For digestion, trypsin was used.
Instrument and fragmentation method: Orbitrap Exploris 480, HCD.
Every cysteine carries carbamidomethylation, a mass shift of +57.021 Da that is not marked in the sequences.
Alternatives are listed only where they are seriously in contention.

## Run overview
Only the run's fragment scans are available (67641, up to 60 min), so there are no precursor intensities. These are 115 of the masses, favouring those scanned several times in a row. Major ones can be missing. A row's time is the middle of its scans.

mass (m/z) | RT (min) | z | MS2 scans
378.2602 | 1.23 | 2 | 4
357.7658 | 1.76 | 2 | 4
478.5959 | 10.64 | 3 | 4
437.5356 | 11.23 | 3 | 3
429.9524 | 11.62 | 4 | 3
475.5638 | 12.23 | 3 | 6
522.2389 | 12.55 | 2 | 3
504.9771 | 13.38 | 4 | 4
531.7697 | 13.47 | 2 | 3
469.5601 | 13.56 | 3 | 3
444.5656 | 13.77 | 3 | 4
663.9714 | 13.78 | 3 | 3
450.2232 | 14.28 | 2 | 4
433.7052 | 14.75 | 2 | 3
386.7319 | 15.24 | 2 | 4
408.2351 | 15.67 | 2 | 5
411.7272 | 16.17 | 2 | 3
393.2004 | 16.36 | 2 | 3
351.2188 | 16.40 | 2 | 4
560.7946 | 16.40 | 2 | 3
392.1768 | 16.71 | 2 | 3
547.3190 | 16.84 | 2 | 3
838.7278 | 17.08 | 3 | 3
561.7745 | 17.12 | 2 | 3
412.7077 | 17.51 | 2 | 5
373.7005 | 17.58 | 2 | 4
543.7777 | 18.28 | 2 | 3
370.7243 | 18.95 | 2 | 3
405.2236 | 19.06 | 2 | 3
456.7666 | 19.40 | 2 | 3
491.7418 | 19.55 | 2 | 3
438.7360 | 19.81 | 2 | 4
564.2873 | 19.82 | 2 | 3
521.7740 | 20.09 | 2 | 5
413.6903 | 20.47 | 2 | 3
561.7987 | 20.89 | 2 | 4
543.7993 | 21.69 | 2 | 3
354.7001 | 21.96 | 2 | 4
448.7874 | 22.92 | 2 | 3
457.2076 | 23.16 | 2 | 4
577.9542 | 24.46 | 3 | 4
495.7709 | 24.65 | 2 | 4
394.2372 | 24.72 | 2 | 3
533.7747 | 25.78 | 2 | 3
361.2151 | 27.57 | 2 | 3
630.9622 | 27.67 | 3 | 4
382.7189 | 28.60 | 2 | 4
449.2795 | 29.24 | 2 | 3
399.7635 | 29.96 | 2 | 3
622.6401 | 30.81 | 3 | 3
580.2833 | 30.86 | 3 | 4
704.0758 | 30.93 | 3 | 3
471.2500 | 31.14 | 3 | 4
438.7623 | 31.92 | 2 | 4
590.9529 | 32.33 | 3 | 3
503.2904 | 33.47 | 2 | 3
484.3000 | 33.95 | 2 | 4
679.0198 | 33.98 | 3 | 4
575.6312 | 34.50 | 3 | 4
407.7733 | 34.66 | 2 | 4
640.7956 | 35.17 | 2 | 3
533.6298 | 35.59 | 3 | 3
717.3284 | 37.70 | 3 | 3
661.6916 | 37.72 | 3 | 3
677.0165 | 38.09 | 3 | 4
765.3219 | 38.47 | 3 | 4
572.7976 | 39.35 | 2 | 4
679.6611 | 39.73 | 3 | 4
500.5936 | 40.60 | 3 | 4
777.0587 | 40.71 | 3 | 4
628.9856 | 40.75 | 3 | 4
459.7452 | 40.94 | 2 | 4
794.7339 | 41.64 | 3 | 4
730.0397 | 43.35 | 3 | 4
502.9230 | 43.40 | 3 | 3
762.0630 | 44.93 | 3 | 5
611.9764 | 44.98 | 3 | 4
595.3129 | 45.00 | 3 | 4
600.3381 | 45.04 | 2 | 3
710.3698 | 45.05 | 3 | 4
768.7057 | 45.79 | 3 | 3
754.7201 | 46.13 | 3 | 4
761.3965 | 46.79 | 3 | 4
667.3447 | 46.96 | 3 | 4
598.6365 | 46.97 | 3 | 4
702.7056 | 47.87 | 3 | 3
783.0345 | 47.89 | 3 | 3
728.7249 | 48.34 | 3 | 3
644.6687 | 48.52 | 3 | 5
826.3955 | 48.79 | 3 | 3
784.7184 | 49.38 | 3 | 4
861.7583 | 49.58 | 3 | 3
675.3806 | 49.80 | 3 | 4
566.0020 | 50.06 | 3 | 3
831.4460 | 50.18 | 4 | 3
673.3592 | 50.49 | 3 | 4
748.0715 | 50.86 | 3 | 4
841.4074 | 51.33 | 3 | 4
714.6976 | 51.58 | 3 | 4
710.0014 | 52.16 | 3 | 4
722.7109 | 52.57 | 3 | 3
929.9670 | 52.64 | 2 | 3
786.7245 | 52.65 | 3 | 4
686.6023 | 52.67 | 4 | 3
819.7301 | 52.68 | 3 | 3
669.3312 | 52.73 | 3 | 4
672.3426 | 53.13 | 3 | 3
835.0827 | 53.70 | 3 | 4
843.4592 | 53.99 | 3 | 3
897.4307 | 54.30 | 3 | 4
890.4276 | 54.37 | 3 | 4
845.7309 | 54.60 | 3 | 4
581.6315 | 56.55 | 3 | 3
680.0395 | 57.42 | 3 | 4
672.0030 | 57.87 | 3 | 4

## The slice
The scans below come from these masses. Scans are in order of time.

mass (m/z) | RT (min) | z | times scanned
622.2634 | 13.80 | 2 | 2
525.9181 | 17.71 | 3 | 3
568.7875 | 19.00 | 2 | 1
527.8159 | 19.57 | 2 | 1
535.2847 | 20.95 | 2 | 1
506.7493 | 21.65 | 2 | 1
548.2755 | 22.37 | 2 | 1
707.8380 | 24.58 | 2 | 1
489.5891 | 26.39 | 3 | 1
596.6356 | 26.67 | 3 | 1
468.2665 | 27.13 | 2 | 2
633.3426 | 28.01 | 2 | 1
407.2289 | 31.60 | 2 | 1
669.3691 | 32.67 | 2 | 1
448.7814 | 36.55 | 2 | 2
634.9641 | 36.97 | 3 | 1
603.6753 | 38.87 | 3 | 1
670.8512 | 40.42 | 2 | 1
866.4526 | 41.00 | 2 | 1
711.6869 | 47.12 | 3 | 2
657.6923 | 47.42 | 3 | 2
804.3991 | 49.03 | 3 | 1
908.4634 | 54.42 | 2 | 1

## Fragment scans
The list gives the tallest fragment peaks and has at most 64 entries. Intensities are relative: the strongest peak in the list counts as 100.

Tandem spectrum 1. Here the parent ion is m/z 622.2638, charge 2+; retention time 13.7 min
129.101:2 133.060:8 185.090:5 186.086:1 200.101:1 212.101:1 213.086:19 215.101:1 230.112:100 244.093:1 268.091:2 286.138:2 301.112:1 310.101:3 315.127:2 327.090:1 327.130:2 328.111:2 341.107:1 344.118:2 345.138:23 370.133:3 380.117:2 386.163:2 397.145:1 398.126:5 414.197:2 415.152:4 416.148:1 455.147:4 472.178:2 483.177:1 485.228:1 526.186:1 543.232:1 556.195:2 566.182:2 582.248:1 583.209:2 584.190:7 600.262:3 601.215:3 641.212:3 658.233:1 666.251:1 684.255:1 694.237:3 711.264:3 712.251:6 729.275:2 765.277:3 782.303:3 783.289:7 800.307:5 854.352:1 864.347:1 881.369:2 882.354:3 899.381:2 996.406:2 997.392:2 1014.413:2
Ions assigned:
- y2, 230.112
- y3, 345.138
- y2-NH3, 213.086
- y1, 133.060
- b10-NH3, 783.289
- b7-NH3, 584.190
- b9-NH3, 712.251
- b5-NH3, 398.126
- b10, 800.307
- b5, 415.152
- b6-NH3, 455.147
- b8-NH3, 641.212
- b9-H2O, 711.264
- b10-H2O, 782.303
- b11-NH3, 882.354
- b7, 601.215
- b7-H2O, 583.209
- b12, 1014.413
- y3-NH3, 328.111
- b9, 729.275
- b12-NH3, 997.392
- b11, 899.381
- int AGEG, 315.127
- b4, 344.118
- b11-H2O, 881.369
- b12-H2O, 996.406
- b6, 472.178
- int AVD, 286.138
- y3-H2O, 327.130
- b4-NH3, 327.090
- y2-H2O, 212.101
- int GEG, 244.093
- int VD, 215.101
- b8, 658.233
- int NA, 186.086
- b5-H2O, 397.145
- int GAA, 200.101
- int DNA, 301.112
Best hit: GGDNAGEGAAVDPN
Confidence in the match: almost certain, 99%

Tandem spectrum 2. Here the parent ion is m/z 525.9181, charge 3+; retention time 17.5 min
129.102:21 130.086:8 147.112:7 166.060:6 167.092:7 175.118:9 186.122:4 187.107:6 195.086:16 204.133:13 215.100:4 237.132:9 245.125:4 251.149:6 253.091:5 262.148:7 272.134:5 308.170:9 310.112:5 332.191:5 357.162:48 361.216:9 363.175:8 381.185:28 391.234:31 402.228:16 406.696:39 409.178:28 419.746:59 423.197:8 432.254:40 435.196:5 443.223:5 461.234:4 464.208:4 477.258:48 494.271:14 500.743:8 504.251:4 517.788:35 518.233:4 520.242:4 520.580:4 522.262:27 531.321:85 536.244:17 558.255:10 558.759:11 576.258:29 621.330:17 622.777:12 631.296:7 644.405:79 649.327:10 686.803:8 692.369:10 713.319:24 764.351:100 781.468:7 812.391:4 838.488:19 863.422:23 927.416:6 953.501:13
Ions assigned:
- b6, 764.351
- y6^2, 357.162
- y7^2, 406.696
- y5, 576.258
- y10^3, 381.185
- y6, 713.319
- b7, 863.422
- y1-H2O, 129.102
- a5, 621.330
- b4, 536.244
- y2, 204.133
- b10^2, 622.777
- b9^2+i, 558.759
- b9^2, 558.255
- b5, 649.327
- y1-NH3, 130.086
- b8^2, 500.743
- b11^2, 686.803
- y1, 147.112
- y8, 927.416
- y2-NH3, 187.107
- y3, 332.191
- b3, 435.196
- b2, 272.134
- y4-H2O, 443.223
- y8^2, 464.208
- parent-NH3^3+i, 520.580
- y4, 461.234
- y2-H2O, 186.122
- b4-H2O, 518.233
- y7, 812.391
- parent-NH3^3, 520.242
Best hit: RDYTLDVHDEQGK
Confidence in the match: almost certain, 99%

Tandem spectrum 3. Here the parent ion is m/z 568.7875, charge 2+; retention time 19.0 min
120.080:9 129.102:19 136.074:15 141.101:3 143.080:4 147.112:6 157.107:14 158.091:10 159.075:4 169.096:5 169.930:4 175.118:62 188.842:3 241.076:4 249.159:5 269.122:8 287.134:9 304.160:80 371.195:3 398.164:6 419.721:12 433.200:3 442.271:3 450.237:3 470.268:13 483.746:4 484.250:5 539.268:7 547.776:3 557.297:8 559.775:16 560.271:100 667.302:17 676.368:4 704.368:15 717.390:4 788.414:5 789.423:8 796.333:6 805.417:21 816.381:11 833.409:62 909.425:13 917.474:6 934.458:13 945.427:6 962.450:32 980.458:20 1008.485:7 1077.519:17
Ions assigned:
- parent-NH3^2, 560.271
- y2, 304.160
- b7, 833.409
- y1, 175.118
- b8, 962.450
- a7, 805.417
- y8, 980.458
- y5, 667.302
- parent-H2O^2, 559.775
- b6, 704.368
- y1-H2O, 157.107
- b4, 470.268
- a8, 934.458
- y7, 909.425
- b7-NH3, 816.381
- y1-NH3, 158.091
- y2-NH3, 287.134
- immonium F, 120.080
- b5, 557.297
- y6, 796.333
- b8-NH3, 945.427
- a6, 676.368
- a4, 442.271
- y3, 433.200
Best hit: RALESFEER
Confidence in the match: almost certain, 99%

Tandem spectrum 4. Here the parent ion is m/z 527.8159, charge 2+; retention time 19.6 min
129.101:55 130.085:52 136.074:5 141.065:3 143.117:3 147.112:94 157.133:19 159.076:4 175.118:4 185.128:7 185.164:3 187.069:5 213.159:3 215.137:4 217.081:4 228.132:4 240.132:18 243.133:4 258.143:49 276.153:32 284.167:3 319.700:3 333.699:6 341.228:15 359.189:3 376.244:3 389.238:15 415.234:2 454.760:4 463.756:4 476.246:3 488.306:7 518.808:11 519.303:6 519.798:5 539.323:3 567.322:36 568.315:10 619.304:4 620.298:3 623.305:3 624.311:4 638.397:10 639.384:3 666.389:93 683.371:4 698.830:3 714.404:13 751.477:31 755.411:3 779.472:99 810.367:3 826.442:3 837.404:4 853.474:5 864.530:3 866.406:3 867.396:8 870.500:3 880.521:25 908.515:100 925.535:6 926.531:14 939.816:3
Ions assigned: none made
Best hit: not identified

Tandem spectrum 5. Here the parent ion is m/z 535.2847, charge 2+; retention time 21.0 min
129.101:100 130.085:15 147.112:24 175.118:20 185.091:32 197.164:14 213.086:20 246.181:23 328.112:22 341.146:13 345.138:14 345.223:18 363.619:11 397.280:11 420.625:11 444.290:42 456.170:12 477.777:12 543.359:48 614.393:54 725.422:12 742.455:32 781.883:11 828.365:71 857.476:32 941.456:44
Ions assigned:
- y6, 614.393
- y5, 543.359
- y4, 444.290
- a2, 185.091
- y8, 857.476
- y7, 742.455
- b3, 328.112
- y1, 175.118
- b2, 213.086
- y3, 345.223
- int PDQ, 341.146
- y7-NH3, 725.422
- b4, 456.170
Best hit: DPDQAVVAVR
Confidence in the match: almost certain, 99%

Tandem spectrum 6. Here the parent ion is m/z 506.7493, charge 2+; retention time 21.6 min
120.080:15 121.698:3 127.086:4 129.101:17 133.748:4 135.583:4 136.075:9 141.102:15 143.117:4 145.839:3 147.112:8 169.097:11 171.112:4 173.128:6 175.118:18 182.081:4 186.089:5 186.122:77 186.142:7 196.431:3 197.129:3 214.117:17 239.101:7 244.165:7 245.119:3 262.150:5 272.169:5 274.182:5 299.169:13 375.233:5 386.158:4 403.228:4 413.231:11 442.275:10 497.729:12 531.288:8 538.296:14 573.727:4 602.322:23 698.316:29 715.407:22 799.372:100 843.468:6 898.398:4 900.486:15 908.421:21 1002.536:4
Ions assigned:
- y6, 799.372
- a2, 186.122
- y1, 175.118
- b2, 214.117
- y4, 538.296
- immonium Y, 136.075
- y3, 375.233
- y2, 262.150
Best hit: NVTCYISR
Confidence in the match: almost certain, 99%

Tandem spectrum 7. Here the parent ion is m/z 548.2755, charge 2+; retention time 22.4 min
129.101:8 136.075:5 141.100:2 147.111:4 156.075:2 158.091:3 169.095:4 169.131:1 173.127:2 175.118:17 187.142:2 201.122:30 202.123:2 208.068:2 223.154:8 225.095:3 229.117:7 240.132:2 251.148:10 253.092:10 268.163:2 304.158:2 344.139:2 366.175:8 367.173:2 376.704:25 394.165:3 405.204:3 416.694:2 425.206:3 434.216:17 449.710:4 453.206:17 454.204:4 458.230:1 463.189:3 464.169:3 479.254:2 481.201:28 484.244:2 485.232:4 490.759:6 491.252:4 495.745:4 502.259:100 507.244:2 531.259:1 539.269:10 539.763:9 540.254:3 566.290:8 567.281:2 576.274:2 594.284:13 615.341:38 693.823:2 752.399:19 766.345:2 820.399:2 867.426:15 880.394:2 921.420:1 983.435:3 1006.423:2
Ions assigned:
- y4, 502.259
- y5, 615.341
- a2, 201.122
- b4, 481.201
- y6^2, 376.704
- y6, 752.399
- y1, 175.118
- y7^2, 434.216
- a4, 453.206
- y7, 867.426
- b5, 594.284
- int DH, 253.092
- int HL, 251.148
- parent-H2O^2, 539.269
- parent-NH3^2, 539.763
- int LDH, 366.175
- a5, 566.290
- int HL-CO, 223.154
- b2, 229.117
- y8^2, 490.759
- y4-NH3, 485.232
- int DH-CO, 225.095
- y1-NH3, 158.091
- y3, 405.204
- b4-H2O, 463.189
- y4-H2O, 484.244
- b3, 344.139
- a2+i, 202.123
- b5-H2O, 576.274
- y2, 304.158
- b8, 921.420
Best hit: DLDHLPTER
Confidence in the match: almost certain, 99%

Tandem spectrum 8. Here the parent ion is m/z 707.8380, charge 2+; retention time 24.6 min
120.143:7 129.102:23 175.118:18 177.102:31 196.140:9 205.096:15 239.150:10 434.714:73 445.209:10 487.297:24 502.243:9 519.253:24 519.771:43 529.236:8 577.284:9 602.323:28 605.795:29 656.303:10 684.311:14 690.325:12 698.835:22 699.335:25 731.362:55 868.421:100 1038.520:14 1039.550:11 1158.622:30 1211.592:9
Ions assigned:
- y8, 868.421
- y8^2, 434.714
- y7, 731.362
- y10^2, 519.771
- a2, 177.102
- y12^2, 605.795
- y6, 602.323
- parent-NH3^2, 699.335
- y5, 487.297
- parent-H2O^2, 698.835
- y1, 175.118
- b2, 205.096
- y10, 1038.520
- b7, 684.311
- y11^2, 577.284
- b6-H2O, 529.236
Best hit: GFGDGIHEDAAAVR
Confidence in the match: almost certain, 99%

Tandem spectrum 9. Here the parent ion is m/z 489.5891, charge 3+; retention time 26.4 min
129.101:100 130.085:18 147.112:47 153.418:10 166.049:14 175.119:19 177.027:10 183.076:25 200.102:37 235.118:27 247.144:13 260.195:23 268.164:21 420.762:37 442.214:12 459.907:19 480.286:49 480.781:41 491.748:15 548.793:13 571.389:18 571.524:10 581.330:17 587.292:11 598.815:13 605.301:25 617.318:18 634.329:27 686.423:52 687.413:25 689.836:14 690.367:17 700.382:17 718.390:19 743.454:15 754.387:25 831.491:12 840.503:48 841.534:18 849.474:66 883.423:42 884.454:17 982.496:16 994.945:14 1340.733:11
Ions assigned:
- y7, 883.423
- b2, 200.102
- y11^2, 634.329
- b2-NH3, 183.076
- y6, 754.387
- y1, 175.119
- y5, 617.318
- y8, 982.496
- y8^2, 491.748
- y12-NH3^2, 689.836
- y10^2, 598.815
- y7^2, 442.214
Best hit: AQATLVEHELAER
Confidence in the match: almost certain, 99%

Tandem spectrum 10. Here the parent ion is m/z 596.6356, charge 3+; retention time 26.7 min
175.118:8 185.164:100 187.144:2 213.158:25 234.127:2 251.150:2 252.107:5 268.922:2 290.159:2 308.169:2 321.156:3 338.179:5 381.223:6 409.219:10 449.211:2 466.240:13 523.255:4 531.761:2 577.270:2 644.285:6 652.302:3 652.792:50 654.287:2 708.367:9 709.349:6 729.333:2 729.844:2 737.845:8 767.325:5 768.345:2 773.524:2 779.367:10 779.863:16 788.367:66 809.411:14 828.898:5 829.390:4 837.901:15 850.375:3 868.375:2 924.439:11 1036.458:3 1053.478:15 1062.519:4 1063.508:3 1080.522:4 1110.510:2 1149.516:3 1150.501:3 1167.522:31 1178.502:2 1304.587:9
Ions assigned:
- a2, 185.164
- y13^2, 788.367
- y10^2, 652.792
- y9, 1167.522
- b2, 213.158
- y13-NH3^2, 779.863
- y14^2, 837.901
- y8, 1053.478
- y6, 809.411
- y3, 466.240
- y7, 924.439
- int TGIH, 409.219
- y13-H2O^2, 779.367
- y5, 708.367
- y10, 1304.587
- y1, 175.118
- y12^2, 737.845
- y10-NH3^2, 644.285
- int HN, 252.107
- y2, 338.179
- y14-H2O^2, 828.898
- b10-H2O, 1062.519
- y14-NH3^2, 829.390
- b10, 1080.522
- b10-NH3, 1063.508
- y9-NH3, 1150.501
- y2-NH3, 321.156
- y9-H2O, 1149.516
- y8-NH3, 1036.458
- int IH, 251.150
- int GIH, 308.169
- y3-NH3, 449.211
- y12-NH3^2, 729.333
- b10-H2O^2, 531.761
- y4-H2O, 577.270
Best hit: LVTGIHNEDTIEQYR
Confidence in the match: almost certain, 99%

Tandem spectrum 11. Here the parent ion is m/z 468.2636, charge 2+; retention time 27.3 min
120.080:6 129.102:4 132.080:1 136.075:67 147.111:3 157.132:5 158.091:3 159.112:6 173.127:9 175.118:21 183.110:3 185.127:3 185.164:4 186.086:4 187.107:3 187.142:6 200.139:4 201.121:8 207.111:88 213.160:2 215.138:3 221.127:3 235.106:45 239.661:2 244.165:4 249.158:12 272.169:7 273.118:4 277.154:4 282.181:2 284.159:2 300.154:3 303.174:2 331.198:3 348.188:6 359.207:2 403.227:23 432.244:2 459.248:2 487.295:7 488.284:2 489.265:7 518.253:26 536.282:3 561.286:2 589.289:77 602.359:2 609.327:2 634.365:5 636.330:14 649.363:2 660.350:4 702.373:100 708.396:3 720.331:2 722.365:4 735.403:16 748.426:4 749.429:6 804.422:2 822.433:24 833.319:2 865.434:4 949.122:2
Ions assigned:
- y8, 822.433
- y7, 735.403
- y6, 636.330
- a2, 173.127
- b2, 201.121
- y5, 489.265
- immonium F, 120.080
- y2, 244.165
- y1-H2O, 129.102
- y1, 147.111
- b2-H2O, 183.110
- y3, 331.198
- y4, 432.244
- y8-H2O, 804.422
- b3-H2O, 282.181
Best hit: ISVFGTSPK
Confidence in the match: almost certain, 99%

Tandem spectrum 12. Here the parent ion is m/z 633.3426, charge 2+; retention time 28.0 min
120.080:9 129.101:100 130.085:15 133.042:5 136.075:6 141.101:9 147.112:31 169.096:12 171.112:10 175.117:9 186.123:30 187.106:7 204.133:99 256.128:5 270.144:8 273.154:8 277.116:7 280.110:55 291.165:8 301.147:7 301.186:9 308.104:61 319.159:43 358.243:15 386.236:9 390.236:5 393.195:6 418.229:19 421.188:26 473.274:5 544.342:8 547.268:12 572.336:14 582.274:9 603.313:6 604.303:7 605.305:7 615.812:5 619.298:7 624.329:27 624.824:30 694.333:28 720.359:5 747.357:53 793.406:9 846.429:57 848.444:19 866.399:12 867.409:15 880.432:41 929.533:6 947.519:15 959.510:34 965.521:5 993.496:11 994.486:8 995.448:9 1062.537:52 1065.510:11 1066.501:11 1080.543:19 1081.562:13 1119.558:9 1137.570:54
Ions assigned:
- y1-H2O, 129.101
- y2, 204.133
- y11, 1137.570
- b10, 1062.537
- y3, 319.159
- y8, 880.432
- y1, 147.112
- parent-NH3^2, 624.824
- b2, 186.123
- y6, 694.333
- parent-H2O^2, 624.329
- b8, 848.444
- y10, 1080.543
- y4, 418.229
- y1-NH3, 130.085
- a4, 358.243
- b9, 947.519
- b6, 572.336
- y5, 547.268
- b2-NH3, 169.096
- immonium F, 120.080
- y7, 793.406
- b4, 386.236
- b11, 1119.558
- b3, 273.154
- a6, 544.342
- y3-H2O, 301.147
- y2-NH3, 187.106
- int FE, 277.116
- b5, 473.274
- b3-NH3, 256.128
Best hit: KGSISVFEVDGK
Confidence in the match: almost certain, 99%

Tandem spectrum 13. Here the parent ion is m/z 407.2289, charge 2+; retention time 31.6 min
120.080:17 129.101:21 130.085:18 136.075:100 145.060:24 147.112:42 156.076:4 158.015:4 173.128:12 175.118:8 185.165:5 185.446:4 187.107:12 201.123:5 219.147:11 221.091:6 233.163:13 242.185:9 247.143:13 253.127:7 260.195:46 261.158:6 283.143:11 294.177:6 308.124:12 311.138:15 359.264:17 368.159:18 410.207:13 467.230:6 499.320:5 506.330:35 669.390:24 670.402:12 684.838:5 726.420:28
Ions assigned:
- immonium Y, 136.075
- y2, 260.195
- y1, 147.112
- y4, 506.330
- y6, 726.420
- b2, 145.060
- y5, 669.390
- y1-H2O, 129.101
- y1-NH3, 130.085
- int GYF, 368.159
- y3, 359.264
- immonium F, 120.080
- int YF, 311.138
- int FV, 247.143
- int YFV, 410.207
- b3, 308.124
- int YF-CO, 283.143
- int FV-CO, 219.147
- y2-H2O, 242.185
- int GY, 221.091
Best hit: SGYFVLK
Confidence in the match: almost certain, 99%

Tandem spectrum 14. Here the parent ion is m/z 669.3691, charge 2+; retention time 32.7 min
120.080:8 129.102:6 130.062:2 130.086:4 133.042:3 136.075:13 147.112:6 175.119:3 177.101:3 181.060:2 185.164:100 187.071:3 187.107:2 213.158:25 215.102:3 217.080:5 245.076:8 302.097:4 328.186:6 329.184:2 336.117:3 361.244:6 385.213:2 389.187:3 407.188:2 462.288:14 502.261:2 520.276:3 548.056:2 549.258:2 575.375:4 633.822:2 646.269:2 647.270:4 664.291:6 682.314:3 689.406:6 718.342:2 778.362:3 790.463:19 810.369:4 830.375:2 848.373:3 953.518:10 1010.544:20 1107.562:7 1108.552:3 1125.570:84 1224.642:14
Ions assigned:
- a2, 185.164
- y10, 1125.570
- b2, 213.158
- y9, 1010.544
- y7, 790.463
- y11, 1224.642
- y4, 462.288
- immonium Y, 136.075
- y8, 953.518
- y10-H2O, 1107.562
- y6, 689.406
- b3, 328.186
- y1, 147.112
- y3, 361.244
- y1-H2O, 129.102
- y1-NH3, 130.086
- y5, 575.375
- int DGY, 336.117
- y10-NH3, 1108.552
- int VD, 215.102
- b4, 385.213
- int VD-CO, 187.107
Best hit: IVDGYTNITTLK
Confidence in the match: almost certain, 99%

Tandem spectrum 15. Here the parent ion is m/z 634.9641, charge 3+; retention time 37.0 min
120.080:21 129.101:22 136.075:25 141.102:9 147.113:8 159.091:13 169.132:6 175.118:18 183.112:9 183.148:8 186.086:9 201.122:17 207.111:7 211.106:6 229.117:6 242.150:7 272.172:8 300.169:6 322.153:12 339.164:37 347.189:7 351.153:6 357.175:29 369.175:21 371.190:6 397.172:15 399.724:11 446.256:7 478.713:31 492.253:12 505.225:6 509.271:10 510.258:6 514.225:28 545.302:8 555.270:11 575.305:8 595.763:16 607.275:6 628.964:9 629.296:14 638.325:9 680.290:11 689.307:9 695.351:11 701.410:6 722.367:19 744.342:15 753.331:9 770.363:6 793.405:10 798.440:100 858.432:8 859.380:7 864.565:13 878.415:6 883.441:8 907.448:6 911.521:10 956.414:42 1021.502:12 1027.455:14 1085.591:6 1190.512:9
Ions assigned:
- y8, 956.414
- y8^2, 478.713
- y9^2, 514.225
- immonium Y, 136.075
- y1, 175.118
- y10^2, 595.763
- b4-NH3, 397.172
- y6, 744.342
- parent-NH3^3, 629.296
- y9, 1027.455
- immonium W, 159.091
- y4, 492.253
- y11-NH3^2, 680.290
- b6-H2O, 695.351
- b5-H2O, 509.271
- parent-H2O^3, 628.964
- y10, 1190.512
- b2, 186.086
- y2, 272.172
- b7-H2O, 858.432
- y7, 859.380
- y5, 607.275
- y9-H2O^2, 505.225
- b5-NH3, 510.258
Best hit: QGDIIWYAPDHDYGPR
Confidence in the match: almost certain, 99%

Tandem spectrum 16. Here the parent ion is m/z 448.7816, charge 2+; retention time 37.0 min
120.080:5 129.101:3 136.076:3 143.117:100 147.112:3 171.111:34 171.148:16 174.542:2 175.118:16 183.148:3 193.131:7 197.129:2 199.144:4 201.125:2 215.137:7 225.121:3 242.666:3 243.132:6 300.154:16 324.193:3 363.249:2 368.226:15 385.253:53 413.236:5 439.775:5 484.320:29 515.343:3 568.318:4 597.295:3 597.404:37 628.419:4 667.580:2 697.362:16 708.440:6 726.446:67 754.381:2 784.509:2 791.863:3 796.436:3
Ions assigned:
- a2, 143.117
- y6, 726.446
- y3, 385.253
- y5, 597.404
- b2, 171.111
- y4, 484.320
- y1, 175.118
- b3, 300.154
- y3-NH3, 368.226
- int IE-CO, 215.137
- y6-H2O, 708.440
- int IE, 243.132
- parent-H2O^2, 439.775
- b4, 413.236
- int IE-H2O, 225.121
- y4^2, 242.666
- int VP, 197.129
Best hit: GIELVPLR
Confidence in the match: almost certain, 99%

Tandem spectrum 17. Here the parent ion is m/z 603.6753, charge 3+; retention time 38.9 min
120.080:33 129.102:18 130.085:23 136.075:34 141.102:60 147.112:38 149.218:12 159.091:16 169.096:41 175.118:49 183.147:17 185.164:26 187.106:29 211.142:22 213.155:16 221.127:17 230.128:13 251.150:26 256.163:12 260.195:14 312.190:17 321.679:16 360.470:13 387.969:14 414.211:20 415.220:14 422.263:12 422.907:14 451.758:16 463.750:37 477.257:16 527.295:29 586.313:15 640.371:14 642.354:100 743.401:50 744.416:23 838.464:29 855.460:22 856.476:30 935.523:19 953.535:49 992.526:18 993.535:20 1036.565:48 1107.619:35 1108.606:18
Ions assigned:
- y5, 642.354
- y6, 743.401
- y1, 175.118
- y8, 953.535
- immonium Y, 136.075
- y7, 856.476
- b4, 527.295
- y7-H2O, 838.464
- b2, 251.150
- b7, 855.460
- b3, 414.211
- y8-H2O, 935.523
- int PLT, 312.190
- y5^2, 321.679
- b5, 640.371
Best hit: LHYLLSQPLTPEQIR with an M+1 precursor
Confidence in the match: almost certain, 99%

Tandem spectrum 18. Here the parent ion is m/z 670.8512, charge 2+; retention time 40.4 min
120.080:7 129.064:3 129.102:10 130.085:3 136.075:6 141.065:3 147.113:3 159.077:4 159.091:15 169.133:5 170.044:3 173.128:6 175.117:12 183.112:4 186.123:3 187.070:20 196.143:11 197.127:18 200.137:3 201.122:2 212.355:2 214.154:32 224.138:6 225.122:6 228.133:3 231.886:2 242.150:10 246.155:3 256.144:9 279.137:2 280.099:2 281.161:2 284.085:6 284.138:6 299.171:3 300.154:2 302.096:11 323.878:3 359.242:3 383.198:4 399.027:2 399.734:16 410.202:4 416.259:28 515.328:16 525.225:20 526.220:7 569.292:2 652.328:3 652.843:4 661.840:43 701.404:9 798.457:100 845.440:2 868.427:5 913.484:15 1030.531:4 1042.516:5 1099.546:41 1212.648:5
Ions assigned:
- y7, 798.457
- parent-H2O^2, 661.840
- y10, 1099.546
- a2, 214.154
- y4, 416.259
- int GE, 187.070
- b5-H2O, 525.225
- y5, 515.328
- y7^2, 399.734
- immonium W, 159.091
- y8, 913.484
- y1, 175.117
- int GED, 302.096
- b2, 242.150
- int PW-CO, 256.144
- y6, 701.404
- b5-NH3, 526.220
- b2-H2O, 224.138
- int PW, 284.138
- b2-NH3, 225.122
- int GED-H2O, 284.085
- y11, 1212.648
- y9, 1042.516
- b4-H2O, 410.202
- int GE-CO, 159.077
- y2, 246.155
- y3, 359.242
- b3, 299.171
- int LGE, 300.154
- b3-H2O, 281.161
Best hit: QLGEDPWVGLAR
Confidence in the match: almost certain, 99%

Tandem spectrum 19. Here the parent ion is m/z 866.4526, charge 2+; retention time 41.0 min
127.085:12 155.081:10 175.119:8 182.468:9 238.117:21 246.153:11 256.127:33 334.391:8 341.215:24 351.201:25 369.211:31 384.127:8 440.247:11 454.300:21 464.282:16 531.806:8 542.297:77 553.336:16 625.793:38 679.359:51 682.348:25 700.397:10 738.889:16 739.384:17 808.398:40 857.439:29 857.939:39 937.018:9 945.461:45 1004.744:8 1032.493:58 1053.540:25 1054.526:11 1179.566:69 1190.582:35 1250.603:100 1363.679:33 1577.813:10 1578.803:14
Ions assigned:
- y12, 1250.603
- y6, 542.297
- y11, 1179.566
- y10, 1032.493
- y7, 679.359
- y9, 945.461
- y8, 808.398
- parent-NH3^2, 857.939
- y12^2, 625.793
- b11, 1190.582
- b3, 256.127
- y13, 1363.679
- b4, 369.211
- parent-H2O^2, 857.439
- b10, 1053.540
- b4-H2O, 351.201
- y13^2, 682.348
- a4, 341.215
- b3-H2O, 238.117
- y14^2+i, 739.384
- b5-H2O, 464.282
- b6, 553.336
- y14^2, 738.889
- a2, 127.085
- y2, 246.153
- y15, 1577.813
- b7, 700.397
- b2, 155.081
- y1, 175.119
Best hit: GPTLIAFSHEHPGAAAR
Confidence in the match: almost certain, 99%

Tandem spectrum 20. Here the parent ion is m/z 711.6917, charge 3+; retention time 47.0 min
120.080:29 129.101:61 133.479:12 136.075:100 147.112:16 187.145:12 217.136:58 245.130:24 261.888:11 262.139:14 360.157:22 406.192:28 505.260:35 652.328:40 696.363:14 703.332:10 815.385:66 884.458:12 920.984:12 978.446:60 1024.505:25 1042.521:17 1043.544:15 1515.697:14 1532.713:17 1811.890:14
Ions assigned:
- immonium Y, 136.075
- y7, 815.385
- y1-H2O, 129.101
- y8, 978.446
- a2, 217.136
- y6, 652.328
- y5, 505.260
- immonium F, 120.080
- y4, 406.192
- b10-H2O, 1024.505
- b2, 245.130
- b3, 360.157
- b10, 1042.521
- y14, 1532.713
- y1, 147.112
- y14-NH3, 1515.697
- y2, 262.139
- b8, 884.458
Best hit: MLDLKPADGTLYYFVGSDK
Confidence in the match: almost certain, 99%

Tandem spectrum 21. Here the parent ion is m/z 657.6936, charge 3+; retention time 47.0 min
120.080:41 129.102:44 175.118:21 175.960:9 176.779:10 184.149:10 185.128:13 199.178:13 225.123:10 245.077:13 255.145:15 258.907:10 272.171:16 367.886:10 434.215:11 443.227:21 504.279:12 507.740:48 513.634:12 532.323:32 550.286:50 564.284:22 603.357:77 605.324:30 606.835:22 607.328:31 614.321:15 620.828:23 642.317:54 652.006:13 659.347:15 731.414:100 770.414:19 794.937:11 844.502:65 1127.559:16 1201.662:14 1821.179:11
Ions assigned:
- y6, 731.414
- y5, 603.357
- y7, 844.502
- b5, 642.317
- b8^2, 507.740
- immonium F, 120.080
- y4, 532.323
- b10^2, 620.828
- b9^2, 564.284
- y1, 175.118
- b7^2, 443.227
- b6, 770.414
- b9, 1127.559
- y2, 272.171
- y2-NH3, 255.145
- a5, 614.321
- y10, 1201.662
- int DE, 245.077
- parent-NH3^3, 652.006
- b7-H2O^2, 434.215
Best hit: ERDQIKDEIIQAFLPR
Confidence in the match: almost certain, 99%

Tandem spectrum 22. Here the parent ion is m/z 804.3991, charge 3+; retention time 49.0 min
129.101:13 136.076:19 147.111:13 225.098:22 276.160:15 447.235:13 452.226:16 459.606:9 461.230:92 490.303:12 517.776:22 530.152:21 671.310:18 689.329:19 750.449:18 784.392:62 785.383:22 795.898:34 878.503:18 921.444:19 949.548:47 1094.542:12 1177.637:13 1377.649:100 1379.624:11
Ions assigned:
- y12, 1377.649
- b8^2, 461.230
- b7, 784.392
- b9^2, 517.776
- b2, 225.098
- b8, 921.444
- y12^2, 689.329
- b6, 671.310
- b8-H2O^2, 452.226
- y2, 276.160
- y1, 147.111
- y1-H2O, 129.101
- y9, 1094.542
Best hit: HSDAFLLHLPADVENFSELEK
Confidence in the match: highly likely, 90%

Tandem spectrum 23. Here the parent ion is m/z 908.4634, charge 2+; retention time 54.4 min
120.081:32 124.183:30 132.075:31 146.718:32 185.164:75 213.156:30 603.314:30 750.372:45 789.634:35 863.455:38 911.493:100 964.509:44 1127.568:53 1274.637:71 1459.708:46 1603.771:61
Ions assigned:
- a2, 185.164
- y10, 1274.637
- y15, 1603.771
- y9, 1127.568
- y13, 1459.708
- y6, 750.372
- y8, 964.509
- y7, 863.455
- immonium F, 120.081
- b2, 213.156
- y5, 603.314
Best hit: IVGSGGAFYTLFADEIR
Confidence in the match: almost certain, 99%

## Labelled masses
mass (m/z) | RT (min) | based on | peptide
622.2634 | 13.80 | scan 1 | GGDNAGEGAAVDPN
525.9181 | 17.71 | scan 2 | RDYTLDVHDEQGK
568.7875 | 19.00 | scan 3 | RALESFEER
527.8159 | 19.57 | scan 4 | unlabelled
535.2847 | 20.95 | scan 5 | DPDQAVVAVR
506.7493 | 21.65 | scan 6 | NVTCYISR
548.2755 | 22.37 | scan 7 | DLDHLPTER
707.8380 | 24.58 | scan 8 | GFGDGIHEDAAAVR
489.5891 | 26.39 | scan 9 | AQATLVEHELAER
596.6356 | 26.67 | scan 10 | LVTGIHNEDTIEQYR
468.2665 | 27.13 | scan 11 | ISVFGTSPK
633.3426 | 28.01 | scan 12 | KGSISVFEVDGK
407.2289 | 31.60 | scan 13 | SGYFVLK
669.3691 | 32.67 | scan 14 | IVDGYTNITTLK
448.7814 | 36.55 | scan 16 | GIELVPLR
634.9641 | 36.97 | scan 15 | QGDIIWYAPDHDYGPR
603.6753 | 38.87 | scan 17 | LHYLLSQPLTPEQIR with an M+1 precursor
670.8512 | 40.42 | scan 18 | QLGEDPWVGLAR
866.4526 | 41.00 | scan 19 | GPTLIAFSHEHPGAAAR
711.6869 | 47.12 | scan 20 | MLDLKPADGTLYYFVGSDK
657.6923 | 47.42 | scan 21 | ERDQIKDEIIQAFLPR
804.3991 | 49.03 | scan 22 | HSDAFLLHLPADVENFSELEK
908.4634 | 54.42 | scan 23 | IVGSGGAFYTLFADEIR